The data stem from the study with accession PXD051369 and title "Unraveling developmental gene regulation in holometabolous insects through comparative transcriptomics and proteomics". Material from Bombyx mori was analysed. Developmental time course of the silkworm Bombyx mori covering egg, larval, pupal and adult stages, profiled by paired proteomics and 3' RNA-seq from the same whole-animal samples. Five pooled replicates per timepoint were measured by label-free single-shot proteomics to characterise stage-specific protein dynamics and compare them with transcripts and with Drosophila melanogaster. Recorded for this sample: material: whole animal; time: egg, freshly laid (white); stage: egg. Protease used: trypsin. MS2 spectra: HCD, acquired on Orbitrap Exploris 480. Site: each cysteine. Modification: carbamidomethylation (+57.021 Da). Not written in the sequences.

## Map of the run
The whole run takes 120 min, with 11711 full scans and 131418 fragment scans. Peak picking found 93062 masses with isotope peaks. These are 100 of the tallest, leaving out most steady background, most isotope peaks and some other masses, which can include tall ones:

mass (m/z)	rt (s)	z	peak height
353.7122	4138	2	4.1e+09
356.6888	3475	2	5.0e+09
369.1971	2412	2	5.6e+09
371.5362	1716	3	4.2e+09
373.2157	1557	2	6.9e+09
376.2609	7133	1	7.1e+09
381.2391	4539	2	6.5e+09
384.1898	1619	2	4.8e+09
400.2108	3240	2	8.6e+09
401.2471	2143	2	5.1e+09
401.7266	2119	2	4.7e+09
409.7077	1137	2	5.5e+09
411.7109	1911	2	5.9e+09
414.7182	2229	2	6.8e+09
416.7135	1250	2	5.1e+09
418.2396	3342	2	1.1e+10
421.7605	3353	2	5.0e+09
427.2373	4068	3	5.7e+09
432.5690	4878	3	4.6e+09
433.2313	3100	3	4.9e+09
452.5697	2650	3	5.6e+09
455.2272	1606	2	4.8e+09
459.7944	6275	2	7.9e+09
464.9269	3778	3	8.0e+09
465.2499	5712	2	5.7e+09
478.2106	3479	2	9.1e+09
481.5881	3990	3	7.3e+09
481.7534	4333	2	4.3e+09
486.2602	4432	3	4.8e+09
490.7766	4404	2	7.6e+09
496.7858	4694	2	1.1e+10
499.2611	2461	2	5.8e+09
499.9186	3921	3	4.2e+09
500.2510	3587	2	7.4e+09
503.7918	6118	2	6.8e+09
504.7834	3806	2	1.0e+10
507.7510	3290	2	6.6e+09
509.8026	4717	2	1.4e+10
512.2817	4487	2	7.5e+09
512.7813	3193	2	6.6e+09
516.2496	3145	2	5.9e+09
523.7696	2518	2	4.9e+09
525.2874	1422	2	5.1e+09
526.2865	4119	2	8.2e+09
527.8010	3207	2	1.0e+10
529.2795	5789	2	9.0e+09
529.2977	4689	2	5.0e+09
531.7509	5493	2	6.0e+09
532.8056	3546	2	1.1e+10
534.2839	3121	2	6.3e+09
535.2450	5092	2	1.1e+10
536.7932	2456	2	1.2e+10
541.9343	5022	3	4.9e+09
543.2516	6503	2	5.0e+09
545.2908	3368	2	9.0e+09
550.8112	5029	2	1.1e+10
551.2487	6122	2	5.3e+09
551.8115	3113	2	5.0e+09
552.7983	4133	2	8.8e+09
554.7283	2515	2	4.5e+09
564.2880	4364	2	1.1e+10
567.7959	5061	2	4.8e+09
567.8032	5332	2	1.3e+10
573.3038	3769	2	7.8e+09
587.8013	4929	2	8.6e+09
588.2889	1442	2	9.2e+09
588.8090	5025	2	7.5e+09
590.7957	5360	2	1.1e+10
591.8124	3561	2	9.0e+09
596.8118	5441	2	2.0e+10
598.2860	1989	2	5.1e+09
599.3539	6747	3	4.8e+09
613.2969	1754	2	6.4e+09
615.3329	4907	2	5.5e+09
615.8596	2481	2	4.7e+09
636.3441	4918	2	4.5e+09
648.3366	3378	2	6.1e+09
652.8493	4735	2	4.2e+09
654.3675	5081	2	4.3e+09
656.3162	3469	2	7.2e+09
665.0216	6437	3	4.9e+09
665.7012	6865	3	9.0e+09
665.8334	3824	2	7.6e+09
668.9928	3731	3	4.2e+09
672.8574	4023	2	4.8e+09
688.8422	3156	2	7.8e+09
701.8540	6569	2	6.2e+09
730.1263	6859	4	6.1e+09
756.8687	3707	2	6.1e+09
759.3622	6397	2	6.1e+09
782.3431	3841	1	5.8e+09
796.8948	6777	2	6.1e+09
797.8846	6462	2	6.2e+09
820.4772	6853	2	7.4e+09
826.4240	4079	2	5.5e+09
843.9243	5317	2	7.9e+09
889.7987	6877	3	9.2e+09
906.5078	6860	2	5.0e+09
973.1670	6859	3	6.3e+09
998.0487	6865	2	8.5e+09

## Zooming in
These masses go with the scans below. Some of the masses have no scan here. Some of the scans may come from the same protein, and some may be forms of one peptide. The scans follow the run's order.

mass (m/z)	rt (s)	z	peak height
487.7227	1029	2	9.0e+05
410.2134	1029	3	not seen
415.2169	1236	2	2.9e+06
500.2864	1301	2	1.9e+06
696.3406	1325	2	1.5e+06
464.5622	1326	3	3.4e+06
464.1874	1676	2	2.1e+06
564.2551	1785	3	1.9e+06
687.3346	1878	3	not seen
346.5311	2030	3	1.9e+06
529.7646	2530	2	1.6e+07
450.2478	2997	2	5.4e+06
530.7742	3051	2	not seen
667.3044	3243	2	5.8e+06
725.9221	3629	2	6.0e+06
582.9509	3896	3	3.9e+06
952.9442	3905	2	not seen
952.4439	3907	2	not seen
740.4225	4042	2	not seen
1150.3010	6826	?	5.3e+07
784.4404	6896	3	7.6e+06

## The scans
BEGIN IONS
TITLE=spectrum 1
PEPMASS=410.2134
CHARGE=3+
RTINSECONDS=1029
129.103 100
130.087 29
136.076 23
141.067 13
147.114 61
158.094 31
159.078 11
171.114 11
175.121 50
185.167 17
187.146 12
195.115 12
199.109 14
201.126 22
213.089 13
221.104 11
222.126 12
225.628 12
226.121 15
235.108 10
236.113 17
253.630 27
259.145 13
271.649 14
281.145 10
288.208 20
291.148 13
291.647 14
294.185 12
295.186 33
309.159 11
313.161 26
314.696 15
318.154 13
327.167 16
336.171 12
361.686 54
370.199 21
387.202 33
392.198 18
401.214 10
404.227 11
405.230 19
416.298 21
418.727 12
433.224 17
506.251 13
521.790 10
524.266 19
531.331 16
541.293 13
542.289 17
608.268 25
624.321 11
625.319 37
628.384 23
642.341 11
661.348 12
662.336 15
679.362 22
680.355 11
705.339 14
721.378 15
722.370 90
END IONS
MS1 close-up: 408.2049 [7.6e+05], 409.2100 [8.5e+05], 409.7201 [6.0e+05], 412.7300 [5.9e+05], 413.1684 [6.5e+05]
Explained peaks:
158.094 y1-NH3
159.078 a2
175.121 y1
235.108 b5-H2O 2+
288.208 y2
314.696 y5 2+
416.298 y3
521.790 y9 2+
531.331 y4
628.384 y5
Proposed peptide: ADKDGNPDKIR, probability 90%

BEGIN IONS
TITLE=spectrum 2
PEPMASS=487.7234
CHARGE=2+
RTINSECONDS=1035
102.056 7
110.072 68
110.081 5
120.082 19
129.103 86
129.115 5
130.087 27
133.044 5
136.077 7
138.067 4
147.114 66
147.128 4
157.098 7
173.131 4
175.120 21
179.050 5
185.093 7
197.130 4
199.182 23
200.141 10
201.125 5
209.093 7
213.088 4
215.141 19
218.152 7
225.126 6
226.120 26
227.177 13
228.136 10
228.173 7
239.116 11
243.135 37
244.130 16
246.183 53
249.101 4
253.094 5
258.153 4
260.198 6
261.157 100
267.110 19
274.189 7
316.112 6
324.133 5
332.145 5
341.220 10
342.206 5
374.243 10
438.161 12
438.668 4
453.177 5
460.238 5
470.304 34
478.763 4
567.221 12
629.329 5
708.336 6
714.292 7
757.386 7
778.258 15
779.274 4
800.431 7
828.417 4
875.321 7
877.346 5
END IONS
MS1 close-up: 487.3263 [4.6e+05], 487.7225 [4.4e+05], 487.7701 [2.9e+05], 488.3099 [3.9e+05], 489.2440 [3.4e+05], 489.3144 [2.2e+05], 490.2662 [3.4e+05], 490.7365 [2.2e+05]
Explained peaks:
102.056 imm E
110.072 imm H
120.082 imm F
129.103 y1-H2O
130.087 y1-NH3
147.114 y1
239.116 a2
244.130 y2-NH3
249.101 b2-H2O
261.157 y2
267.110 b2
453.177 b4
567.221 b5
708.336 y6
714.292 b6
Proposed peptide: HEADNFNK, probability 99%

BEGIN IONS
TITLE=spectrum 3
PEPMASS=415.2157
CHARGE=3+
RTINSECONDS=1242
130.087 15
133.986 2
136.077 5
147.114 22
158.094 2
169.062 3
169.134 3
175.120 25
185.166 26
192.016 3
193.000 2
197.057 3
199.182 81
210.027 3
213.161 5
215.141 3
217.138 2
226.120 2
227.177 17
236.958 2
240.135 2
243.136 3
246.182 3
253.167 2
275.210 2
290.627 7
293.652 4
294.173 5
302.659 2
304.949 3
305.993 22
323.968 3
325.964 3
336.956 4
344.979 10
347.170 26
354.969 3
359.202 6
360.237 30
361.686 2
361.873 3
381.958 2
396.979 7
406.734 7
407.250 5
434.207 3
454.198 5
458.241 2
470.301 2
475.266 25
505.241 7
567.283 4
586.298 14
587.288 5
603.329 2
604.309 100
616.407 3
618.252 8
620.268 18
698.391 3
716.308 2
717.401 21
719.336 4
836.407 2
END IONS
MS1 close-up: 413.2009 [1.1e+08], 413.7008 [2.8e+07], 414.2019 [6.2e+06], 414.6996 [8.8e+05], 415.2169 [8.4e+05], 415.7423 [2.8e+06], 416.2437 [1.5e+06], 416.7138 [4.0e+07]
Explained peaks:
130.087 y1-NH3
147.114 y1
253.167 b2-NH3
361.686 b6 2+
407.250 b3
505.241 y4-NH3
620.268 y5-NH3
836.407 b7
Proposed peptide: LRHEADNFNK, probability 90%

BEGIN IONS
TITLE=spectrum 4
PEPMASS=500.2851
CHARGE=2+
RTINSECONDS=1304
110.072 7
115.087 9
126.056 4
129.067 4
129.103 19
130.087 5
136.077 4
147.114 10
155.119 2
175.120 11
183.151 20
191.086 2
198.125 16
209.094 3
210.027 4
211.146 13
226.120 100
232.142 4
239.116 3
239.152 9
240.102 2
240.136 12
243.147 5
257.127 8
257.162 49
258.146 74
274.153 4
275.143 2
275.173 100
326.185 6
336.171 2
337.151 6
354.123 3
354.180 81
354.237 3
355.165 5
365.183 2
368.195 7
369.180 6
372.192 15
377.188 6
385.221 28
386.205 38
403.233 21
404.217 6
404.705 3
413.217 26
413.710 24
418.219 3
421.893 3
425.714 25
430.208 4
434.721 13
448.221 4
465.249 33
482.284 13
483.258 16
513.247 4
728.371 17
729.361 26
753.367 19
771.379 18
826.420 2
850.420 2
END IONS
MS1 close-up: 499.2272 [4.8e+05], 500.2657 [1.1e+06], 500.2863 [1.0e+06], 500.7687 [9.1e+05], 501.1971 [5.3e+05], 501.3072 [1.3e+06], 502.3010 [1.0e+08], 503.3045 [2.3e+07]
Explained peaks: no ion series assigned
Proposed peptide: no reliable match

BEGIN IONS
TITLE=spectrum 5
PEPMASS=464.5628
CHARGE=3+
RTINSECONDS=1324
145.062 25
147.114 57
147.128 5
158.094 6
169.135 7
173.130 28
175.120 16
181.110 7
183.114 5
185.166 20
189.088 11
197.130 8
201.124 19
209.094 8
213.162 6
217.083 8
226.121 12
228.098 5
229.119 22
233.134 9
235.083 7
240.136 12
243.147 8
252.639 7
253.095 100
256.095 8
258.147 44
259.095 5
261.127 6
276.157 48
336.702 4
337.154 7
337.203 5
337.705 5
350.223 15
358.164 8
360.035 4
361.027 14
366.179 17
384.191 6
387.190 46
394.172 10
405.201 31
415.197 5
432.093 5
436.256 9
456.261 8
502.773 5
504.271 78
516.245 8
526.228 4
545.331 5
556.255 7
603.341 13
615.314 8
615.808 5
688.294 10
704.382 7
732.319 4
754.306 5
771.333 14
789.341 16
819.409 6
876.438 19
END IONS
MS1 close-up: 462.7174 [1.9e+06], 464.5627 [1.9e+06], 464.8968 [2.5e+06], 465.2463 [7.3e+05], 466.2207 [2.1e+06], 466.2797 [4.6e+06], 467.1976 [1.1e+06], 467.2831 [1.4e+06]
Explained peaks:
145.062 b2
147.114 y1
173.130 TV-CO internal
183.114 TV-H2O internal
189.088 SE-CO internal
201.124 TV internal
217.083 SE internal
229.119 VE internal
243.147 NK internal
252.639 y4 2+
256.095 b3-H2O
258.147 y2-H2O
259.095 EE internal
276.157 y2
358.164 VEE internal
387.190 y3-H2O
405.201 y3
415.197 NKGD internal
502.773 y9 2+
504.271 y4
516.245 b5
603.341 y5
615.314 y11-H2O 2+
688.294 b7
704.382 y6
771.333 b8-H2O
789.341 b8
819.409 y7
876.438 y8
Proposed peptide: GSENKGDTVVEEK, probability 99%

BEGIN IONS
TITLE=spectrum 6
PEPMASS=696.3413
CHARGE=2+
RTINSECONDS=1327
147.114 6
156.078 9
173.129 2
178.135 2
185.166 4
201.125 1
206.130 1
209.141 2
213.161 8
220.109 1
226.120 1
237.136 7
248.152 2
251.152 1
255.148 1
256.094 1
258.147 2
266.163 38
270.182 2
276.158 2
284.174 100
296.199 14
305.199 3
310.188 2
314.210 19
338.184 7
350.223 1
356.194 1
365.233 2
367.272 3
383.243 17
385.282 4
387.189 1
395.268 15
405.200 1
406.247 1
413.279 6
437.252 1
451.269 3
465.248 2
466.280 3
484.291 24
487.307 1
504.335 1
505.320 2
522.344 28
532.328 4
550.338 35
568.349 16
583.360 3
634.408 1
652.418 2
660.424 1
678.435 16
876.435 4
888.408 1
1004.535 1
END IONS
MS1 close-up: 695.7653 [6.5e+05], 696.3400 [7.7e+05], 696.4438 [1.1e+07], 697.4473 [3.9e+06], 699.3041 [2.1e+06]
The same neutral mass as scan 5, at another charge and at about the same time. The peaks in common include that scan's y1, y2, y3 and y8.
Explained peaks:
147.114 y1
256.094 b3-H2O
258.147 y2-H2O
276.158 y2
387.189 y3-H2O
405.200 y3
876.435 y8
888.408 b9
1004.535 y9
Proposed peptide: GSENKGDTVVEEK, probability 90%

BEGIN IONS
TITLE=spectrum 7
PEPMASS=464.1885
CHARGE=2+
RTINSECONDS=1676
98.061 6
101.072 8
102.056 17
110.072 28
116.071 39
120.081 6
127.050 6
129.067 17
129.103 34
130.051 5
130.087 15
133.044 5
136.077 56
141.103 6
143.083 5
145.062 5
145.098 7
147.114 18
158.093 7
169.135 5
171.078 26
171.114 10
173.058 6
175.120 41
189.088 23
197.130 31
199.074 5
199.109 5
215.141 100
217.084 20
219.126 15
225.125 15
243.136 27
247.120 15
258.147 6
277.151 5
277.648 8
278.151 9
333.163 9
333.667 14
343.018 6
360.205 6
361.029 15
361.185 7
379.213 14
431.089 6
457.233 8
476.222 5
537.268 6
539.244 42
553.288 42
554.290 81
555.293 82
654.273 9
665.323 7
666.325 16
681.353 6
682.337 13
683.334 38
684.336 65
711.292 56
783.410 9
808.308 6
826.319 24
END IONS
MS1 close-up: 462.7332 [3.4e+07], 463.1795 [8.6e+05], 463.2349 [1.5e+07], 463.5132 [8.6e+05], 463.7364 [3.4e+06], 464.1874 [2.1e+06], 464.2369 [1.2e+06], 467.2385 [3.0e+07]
Explained peaks:
120.081 imm F
133.044 imm C(cam)
158.093 y1-NH3
175.120 y1
189.088 a2
199.074 b2-H2O
217.084 b2
379.213 y3
539.244 y4
654.273 y5
711.292 y6
808.308 y7-H2O
826.319 y7
Proposed peptide: TDGDCGFR, probability 99%

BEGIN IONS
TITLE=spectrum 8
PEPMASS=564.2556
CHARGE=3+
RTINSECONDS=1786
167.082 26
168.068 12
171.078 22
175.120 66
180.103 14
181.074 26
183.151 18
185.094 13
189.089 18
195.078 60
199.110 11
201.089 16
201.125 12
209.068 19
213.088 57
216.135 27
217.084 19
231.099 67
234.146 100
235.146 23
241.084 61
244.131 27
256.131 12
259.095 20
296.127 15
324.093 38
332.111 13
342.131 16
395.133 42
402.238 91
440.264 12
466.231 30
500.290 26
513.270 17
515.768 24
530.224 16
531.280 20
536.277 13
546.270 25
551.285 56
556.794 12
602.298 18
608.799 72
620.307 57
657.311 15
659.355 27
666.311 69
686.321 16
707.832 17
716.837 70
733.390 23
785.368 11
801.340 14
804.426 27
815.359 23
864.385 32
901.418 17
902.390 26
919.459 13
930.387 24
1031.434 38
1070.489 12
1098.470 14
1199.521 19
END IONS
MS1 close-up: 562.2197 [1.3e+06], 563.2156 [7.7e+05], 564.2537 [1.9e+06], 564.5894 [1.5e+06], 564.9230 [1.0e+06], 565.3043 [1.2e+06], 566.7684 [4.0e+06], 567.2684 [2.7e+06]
Explained peaks:
189.089 TD-CO internal
216.135 y2-H2O
217.084 TD internal
231.099 a2
234.146 y2
241.084 b2-H2O
256.131 PAS internal
259.095 b2
332.111 TDD internal
342.131 b3-H2O
402.238 y4
466.231 y8 2+
513.270 y5-H2O
515.768 y9 2+
530.224 REDE internal
531.280 y5
551.285 y10 2+
608.799 y11 2+
657.311 y12-H2O 2+
666.311 y12 2+
707.832 y13-H2O 2+
716.837 y13 2+
Proposed peptide: EETDDAVREDEPASK, probability 99%

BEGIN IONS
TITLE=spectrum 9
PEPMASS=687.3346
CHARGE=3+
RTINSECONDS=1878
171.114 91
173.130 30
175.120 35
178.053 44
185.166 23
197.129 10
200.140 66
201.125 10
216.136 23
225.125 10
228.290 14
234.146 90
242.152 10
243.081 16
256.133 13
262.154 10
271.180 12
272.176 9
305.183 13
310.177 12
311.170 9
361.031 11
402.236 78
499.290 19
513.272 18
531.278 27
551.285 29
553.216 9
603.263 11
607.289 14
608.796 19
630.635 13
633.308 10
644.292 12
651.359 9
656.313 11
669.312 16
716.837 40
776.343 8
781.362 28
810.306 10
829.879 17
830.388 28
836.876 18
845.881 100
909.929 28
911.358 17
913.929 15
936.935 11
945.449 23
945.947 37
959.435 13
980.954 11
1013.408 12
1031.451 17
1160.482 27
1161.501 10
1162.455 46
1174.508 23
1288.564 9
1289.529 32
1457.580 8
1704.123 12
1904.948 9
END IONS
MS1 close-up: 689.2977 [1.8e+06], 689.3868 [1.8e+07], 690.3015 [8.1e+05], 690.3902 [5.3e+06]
Relative to scan 8, this peptide measures about 369.24 Da heavier. The peaks in common include scan 8's y2, y4, y5, y10 2+, y11 2+ and y13 2+.
Explained peaks:
171.114 b2
200.140 AK internal
216.136 y2-H2O
234.146 y2
242.152 b3
256.133 PAS internal
271.180 AAK internal
305.183 y3
402.236 y4
499.290 b5
513.272 y5-H2O
531.278 y5
551.285 y10 2+
608.796 y11 2+
630.635 y17 3+
716.837 y13 2+
781.362 y14 2+
829.879 b15 2+
830.388 b15 2+ M+1
836.876 y15-H2O 2+
845.881 y15 2+
909.929 y16 2+
913.929 b17 2+
936.935 y17-NH3 2+
945.449 y17 2+
945.947 y17 2+ M+1
959.435 b9
980.954 y18 2+
Proposed peptide: VAAKEETDDAVREDEPASK, probability 99%

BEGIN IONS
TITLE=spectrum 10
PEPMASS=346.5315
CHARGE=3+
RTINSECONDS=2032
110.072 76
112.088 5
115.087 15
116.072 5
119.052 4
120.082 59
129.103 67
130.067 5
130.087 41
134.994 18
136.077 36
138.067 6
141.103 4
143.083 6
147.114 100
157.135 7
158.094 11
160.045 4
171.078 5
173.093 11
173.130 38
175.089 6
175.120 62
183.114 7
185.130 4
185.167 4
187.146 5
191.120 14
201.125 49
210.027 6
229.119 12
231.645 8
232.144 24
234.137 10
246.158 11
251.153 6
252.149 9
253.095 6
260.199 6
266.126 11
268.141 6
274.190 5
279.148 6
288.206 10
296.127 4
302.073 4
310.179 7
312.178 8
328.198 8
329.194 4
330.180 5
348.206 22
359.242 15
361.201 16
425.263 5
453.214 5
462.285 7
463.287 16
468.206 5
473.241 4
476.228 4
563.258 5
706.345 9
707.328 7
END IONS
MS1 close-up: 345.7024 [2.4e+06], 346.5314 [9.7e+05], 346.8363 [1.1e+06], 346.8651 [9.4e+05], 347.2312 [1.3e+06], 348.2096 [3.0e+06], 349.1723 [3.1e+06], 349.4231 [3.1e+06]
Explained peaks: no ion series assigned
Proposed peptide: no confident match

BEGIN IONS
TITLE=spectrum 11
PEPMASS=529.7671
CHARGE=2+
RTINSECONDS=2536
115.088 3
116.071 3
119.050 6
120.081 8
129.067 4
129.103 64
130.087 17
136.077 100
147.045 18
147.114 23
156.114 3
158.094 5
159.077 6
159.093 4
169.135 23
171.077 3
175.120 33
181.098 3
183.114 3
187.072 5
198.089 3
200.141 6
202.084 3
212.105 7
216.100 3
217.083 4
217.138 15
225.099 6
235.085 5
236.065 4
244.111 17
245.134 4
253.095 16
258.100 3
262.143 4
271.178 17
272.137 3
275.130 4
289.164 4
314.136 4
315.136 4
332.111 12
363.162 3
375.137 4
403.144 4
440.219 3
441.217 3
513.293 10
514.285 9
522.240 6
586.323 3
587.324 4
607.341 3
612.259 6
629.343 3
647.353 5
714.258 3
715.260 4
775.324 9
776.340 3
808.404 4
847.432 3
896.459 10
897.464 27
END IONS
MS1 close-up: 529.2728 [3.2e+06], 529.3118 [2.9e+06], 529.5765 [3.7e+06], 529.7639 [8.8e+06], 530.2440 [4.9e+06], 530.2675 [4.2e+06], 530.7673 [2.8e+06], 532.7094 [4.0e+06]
Explained peaks: no ion series assigned
Proposed peptide: none found

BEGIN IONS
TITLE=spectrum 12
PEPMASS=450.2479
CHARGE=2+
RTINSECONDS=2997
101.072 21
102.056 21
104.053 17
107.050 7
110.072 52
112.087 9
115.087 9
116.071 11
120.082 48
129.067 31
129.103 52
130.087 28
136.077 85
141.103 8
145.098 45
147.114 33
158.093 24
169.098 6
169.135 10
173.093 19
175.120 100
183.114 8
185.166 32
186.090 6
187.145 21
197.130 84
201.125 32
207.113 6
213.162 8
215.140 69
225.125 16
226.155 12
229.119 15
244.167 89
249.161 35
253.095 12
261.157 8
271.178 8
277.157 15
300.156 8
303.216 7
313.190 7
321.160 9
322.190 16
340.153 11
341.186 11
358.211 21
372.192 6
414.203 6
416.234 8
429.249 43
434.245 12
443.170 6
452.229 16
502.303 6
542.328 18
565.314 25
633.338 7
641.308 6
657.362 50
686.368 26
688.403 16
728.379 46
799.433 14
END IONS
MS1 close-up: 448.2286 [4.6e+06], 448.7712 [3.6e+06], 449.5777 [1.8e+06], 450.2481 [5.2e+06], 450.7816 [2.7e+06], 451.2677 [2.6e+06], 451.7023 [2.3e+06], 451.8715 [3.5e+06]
Explained peaks:
102.056 a1
129.103 y1-H2O
130.087 y1-NH3
147.114 y1
215.140 a2
225.125 b2-H2O
226.155 y2-H2O
244.167 y2
300.156 DLA internal
340.153 b3-H2O
341.186 y3-NH3
358.211 y3
414.203 DLAN internal
429.249 y4
542.328 y5
657.362 y6
Proposed peptide: EIDLANPK, probability 98%

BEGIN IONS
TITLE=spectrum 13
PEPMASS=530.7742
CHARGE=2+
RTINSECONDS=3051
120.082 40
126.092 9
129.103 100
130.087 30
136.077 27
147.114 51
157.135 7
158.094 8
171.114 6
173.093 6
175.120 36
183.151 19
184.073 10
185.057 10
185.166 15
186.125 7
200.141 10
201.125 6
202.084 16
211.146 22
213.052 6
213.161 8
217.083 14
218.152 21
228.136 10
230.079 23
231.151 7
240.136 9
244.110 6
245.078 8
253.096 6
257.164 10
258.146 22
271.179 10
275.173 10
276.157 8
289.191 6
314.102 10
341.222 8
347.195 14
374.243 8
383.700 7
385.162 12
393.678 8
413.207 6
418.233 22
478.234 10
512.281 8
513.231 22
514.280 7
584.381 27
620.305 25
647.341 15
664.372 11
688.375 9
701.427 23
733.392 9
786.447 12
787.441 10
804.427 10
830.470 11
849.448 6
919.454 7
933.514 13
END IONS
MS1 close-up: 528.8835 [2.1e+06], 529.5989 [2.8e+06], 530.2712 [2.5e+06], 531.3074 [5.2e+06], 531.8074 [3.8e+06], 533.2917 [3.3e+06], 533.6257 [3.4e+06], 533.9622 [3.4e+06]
Explained peaks:
129.103 y1-H2O
130.087 y1-NH3
147.114 y1
202.084 a2
213.052 b2-NH3
230.079 b2
258.146 y2-H2O
276.157 y2
347.195 y3
418.233 y4
701.427 y7
830.470 y8
Proposed peptide: NDEGLLAAEK selected as M+1, probability 99%

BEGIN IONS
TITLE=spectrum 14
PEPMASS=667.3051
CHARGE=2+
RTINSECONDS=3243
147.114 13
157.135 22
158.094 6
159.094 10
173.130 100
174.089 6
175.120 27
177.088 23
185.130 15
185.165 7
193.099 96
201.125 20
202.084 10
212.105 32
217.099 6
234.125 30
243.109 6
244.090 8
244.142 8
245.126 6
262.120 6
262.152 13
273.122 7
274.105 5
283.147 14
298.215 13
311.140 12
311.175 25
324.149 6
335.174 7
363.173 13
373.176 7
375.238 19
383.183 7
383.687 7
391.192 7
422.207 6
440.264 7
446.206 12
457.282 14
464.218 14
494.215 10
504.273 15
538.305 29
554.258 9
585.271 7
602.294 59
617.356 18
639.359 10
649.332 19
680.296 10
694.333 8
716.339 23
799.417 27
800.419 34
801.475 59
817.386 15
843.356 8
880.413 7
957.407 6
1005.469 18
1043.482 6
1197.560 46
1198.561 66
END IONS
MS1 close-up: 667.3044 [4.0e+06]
Explained peaks:
159.094 imm W
173.130 a2
177.088 y2
201.125 b2
273.122 y3-H2O
274.105 y3-NH3
694.333 b6
880.413 b7
1043.482 b8
Proposed peptide: SLNNQHWYNSA, probability 99%

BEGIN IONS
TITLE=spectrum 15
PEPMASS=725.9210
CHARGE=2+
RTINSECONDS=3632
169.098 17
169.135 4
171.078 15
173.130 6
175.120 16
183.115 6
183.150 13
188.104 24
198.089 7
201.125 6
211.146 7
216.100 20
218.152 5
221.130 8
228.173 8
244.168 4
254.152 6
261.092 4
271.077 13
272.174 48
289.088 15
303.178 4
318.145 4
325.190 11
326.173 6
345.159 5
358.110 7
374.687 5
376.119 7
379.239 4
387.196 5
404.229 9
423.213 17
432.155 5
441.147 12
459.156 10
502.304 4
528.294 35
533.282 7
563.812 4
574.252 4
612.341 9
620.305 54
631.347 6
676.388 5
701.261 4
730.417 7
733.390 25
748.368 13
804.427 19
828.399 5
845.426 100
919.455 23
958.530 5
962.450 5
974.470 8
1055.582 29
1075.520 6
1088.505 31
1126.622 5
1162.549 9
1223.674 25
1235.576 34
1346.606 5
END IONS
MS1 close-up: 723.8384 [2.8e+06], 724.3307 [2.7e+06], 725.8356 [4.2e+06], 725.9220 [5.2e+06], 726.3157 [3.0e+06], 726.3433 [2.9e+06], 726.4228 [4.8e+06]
Explained peaks:
201.125 y2-NH3
211.146 b2-NH3
218.152 y2
228.173 b2
326.173 PID internal
379.239 b4-NH3
502.304 y6
528.294 y11 2+
563.812 y12 2+
612.341 y13 2+
631.347 y7
676.388 y14 2+
730.417 y8
958.530 y10
1055.582 y11
1126.622 y12
1223.674 y13
Proposed peptide: VKPAPIDVEAAAAAK, probability 99%

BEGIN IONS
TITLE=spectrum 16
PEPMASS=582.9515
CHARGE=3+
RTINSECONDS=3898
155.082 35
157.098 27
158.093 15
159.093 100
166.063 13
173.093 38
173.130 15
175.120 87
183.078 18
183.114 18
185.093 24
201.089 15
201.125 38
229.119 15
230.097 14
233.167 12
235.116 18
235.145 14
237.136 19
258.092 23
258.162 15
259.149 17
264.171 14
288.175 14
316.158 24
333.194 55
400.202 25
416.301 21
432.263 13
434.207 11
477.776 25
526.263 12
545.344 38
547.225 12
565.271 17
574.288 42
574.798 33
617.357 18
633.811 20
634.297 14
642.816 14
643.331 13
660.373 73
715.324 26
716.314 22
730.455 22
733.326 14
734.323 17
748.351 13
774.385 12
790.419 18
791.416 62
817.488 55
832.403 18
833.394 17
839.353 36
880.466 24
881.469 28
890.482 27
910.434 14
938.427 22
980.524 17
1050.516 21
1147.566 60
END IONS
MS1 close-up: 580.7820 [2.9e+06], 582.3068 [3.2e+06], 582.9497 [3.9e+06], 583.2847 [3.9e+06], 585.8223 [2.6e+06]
Explained peaks:
158.093 y1-NH3
173.093 a2
175.120 y1
183.078 b2-H2O
201.089 b2
230.097 PC-CO internal
237.136 VH internal
258.092 PC internal
264.171 y4-H2O 2+
400.202 YVH internal
416.301 y3
545.344 y4
574.288 y9 2+
633.811 y10-H2O 2+
642.816 y10 2+
660.373 y5
774.385 y6-NH3
791.416 y6
839.353 b7-H2O
890.482 y7
938.427 b8-H2O
1050.516 y8
1147.566 y9
Proposed peptide: EAYVHPCVMDELKR, probability 99%

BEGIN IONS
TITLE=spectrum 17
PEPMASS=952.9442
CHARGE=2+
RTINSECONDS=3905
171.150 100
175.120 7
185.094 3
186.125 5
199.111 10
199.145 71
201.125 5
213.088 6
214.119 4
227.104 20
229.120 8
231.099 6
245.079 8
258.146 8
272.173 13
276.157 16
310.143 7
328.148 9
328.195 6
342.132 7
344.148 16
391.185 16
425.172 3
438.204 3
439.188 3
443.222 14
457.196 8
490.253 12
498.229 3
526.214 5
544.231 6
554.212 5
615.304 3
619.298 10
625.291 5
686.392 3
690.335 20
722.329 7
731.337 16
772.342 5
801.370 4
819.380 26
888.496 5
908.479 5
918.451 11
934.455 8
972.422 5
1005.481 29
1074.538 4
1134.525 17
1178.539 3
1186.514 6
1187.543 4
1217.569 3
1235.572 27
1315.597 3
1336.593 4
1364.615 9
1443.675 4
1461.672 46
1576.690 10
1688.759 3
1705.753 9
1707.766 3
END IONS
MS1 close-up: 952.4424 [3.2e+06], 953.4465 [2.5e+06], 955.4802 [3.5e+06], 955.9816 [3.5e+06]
Explained peaks:
171.150 a2
185.094 DP-CO internal
199.111 PE-CO internal
199.145 b2
201.125 VE-CO internal
213.088 DP internal
227.104 PE internal
229.120 VE internal
231.099 ET internal
245.079 ED internal
258.146 y2-H2O
276.157 y2
342.132 EDP internal
344.148 VED internal
391.185 y3
443.222 b4
457.196 PETE internal
490.253 y4
544.231 PETES internal
619.298 y5
690.335 y6
722.329 y13-H2O 2+
731.337 y13 2+
801.370 y7-H2O
819.380 y7
918.451 y8
1005.481 y9
1134.525 y10
1217.569 y11-H2O
1235.572 y11
1364.615 y12
1461.672 y13
1576.690 y14
1705.753 y15
Proposed peptide: VVEDPETESVEAEVDEK selected as M+1, probability 99%

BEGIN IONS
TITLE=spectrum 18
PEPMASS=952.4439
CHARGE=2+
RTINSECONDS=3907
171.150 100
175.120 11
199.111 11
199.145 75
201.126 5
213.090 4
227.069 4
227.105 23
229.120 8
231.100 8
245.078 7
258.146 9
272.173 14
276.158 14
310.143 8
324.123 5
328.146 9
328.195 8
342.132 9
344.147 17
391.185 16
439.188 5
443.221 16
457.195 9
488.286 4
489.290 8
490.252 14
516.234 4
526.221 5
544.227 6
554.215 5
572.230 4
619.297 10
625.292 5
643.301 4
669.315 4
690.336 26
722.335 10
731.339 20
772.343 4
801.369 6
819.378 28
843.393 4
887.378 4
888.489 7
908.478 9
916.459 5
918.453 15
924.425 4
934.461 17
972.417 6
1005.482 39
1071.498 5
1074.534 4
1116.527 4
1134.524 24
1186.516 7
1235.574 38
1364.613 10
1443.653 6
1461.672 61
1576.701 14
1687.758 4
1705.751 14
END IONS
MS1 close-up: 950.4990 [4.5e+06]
Explained peaks:
171.150 a2
199.111 PE-CO internal
199.145 b2
201.126 VE-CO internal
213.090 DP internal
227.069 ED-H2O internal
227.105 PE internal
229.120 VE internal
231.100 ET internal
245.078 ED internal
258.146 y2-H2O
276.158 y2
324.123 EDP-H2O internal
342.132 EDP internal
344.147 VED internal
391.185 y3
443.221 b4
457.195 PETE internal
490.252 y4
544.227 PETES internal
619.297 y5
643.301 PETESV internal
669.315 b6
690.336 y6
722.335 y13-H2O 2+
731.339 y13 2+
801.369 y7-H2O
819.378 y7
918.453 y8
1005.482 y9
1134.524 y10
1235.574 y11
1364.613 y12
1443.653 y13-H2O
1461.672 y13
1576.701 y14
1705.751 y15
Proposed peptide: VVEDPETESVEAEVDEK, probability 99%

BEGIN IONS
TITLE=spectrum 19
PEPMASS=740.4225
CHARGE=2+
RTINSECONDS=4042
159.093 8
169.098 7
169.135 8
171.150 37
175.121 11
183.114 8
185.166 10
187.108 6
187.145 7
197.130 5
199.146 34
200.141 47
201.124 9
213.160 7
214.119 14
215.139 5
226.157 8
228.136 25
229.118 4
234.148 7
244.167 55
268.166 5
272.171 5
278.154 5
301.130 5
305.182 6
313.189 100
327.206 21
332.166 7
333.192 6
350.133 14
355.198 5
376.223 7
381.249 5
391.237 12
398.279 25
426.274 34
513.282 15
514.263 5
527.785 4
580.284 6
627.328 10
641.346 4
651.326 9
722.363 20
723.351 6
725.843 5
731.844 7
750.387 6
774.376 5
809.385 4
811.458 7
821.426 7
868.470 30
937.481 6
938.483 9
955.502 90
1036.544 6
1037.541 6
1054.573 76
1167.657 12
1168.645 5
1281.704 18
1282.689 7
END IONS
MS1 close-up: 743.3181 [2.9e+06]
Explained peaks:
169.098 VS-H2O internal
171.150 a2
185.166 IV-CO internal
187.108 VS internal
199.146 b2
200.141 NI-CO internal
213.160 IV internal
214.119 VN internal
228.136 NI internal
234.148 y2
305.182 y3
313.189 b3
327.206 VNI internal
376.223 y4
398.279 a4
426.274 b4
513.282 y5
527.785 y11 2+
627.328 y6
811.458 y8
868.470 y9
937.481 y10-H2O
938.483 y10-NH3
955.502 y10
1037.541 y11-NH3
1054.573 y11
1167.657 y12
1281.704 y13
Proposed peptide: VVNIVSGALNHAASK, probability 99%

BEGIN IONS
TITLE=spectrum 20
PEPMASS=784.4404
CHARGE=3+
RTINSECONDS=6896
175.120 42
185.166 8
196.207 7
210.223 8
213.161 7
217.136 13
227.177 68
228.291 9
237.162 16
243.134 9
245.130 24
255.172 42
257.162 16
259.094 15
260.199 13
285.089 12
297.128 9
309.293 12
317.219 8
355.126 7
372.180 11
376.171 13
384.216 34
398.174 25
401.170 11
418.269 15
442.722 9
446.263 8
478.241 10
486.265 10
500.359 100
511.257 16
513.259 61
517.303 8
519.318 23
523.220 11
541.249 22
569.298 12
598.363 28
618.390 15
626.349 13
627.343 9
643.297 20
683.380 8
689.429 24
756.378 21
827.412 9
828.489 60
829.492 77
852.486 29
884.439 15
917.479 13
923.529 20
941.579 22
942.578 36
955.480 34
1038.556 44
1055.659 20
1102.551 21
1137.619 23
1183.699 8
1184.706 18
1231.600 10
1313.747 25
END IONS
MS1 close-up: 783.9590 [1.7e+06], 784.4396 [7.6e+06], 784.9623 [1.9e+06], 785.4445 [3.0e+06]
Explained peaks: no ion series assigned
Proposed peptide: unassigned

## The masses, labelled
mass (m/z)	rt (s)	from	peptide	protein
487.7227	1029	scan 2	HEADNFNK	serine--tRNA ligase (A0A8R1WGZ4)
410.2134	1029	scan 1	ADKDGNPDKIR	serine--tRNA ligase (A0A8R1WGZ4)
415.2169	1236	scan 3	LRHEADNFNK	serine--tRNA ligase (A0A8R1WGZ4)
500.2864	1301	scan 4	unknown	-
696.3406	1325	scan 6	GSENKGDTVVEEK	serine--tRNA ligase (A0A8R1WGZ4)
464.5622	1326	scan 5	GSENKGDTVVEEK	serine--tRNA ligase (A0A8R1WGZ4)
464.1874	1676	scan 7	TDGDCGFR	serine--tRNA ligase (A0A8R1WGZ4)
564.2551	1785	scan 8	EETDDAVREDEPASK	DNA-(apurinic or apyrimidinic site) endonuclease (A0A8R1WKP2)
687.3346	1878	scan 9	VAAKEETDDAVREDEPASK	DNA-(apurinic or apyrimidinic site) endonuclease (A0A8R1WKP2)
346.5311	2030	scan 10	unknown	-
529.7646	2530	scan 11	unknown	-
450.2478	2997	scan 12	EIDLANPK	DNA-(apurinic or apyrimidinic site) endonuclease (A0A8R1WKP2)
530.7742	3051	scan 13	NDEGLLAAEK selected as M+1	serine--tRNA ligase (A0A8R1WGZ4)
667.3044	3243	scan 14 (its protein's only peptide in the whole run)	SLNNQHWYNSA	Transmembrane protein (A0A8R1WIG8) (rests on one peptide)
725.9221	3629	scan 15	VKPAPIDVEAAAAAK	serine--tRNA ligase (A0A8R1WGZ4)
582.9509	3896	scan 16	EAYVHPCVMDELKR	Mago nashi (Q5I200)
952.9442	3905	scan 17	VVEDPETESVEAEVDEK selected as M+1	DNA-(apurinic or apyrimidinic site) endonuclease (A0A8R1WKP2)
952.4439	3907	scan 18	VVEDPETESVEAEVDEK	DNA-(apurinic or apyrimidinic site) endonuclease (A0A8R1WKP2)
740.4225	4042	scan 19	VVNIVSGALNHAASK	serine--tRNA ligase (A0A8R1WGZ4)
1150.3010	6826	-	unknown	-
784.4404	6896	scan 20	unknown	-

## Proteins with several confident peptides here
- Scans 1, 2, 3, 5, 6, 7, 13, 15 and 19: 8 peptides of serine--tRNA ligase (101743384, A0A8R1WGZ4). These scans cover residues 10-20, 46-55, 119-128, 159-166, 255-267, 362-376 and 472-486 of its 494 residues.
- Scans 8, 9, 12, 17 and 18: 4 peptides of DNA-(apurinic or apyrimidinic site) endonuclease (101739740, A0A8R1WKP2). These scans cover residues 31-47, 245-263 and 524-531 of its 632 residues.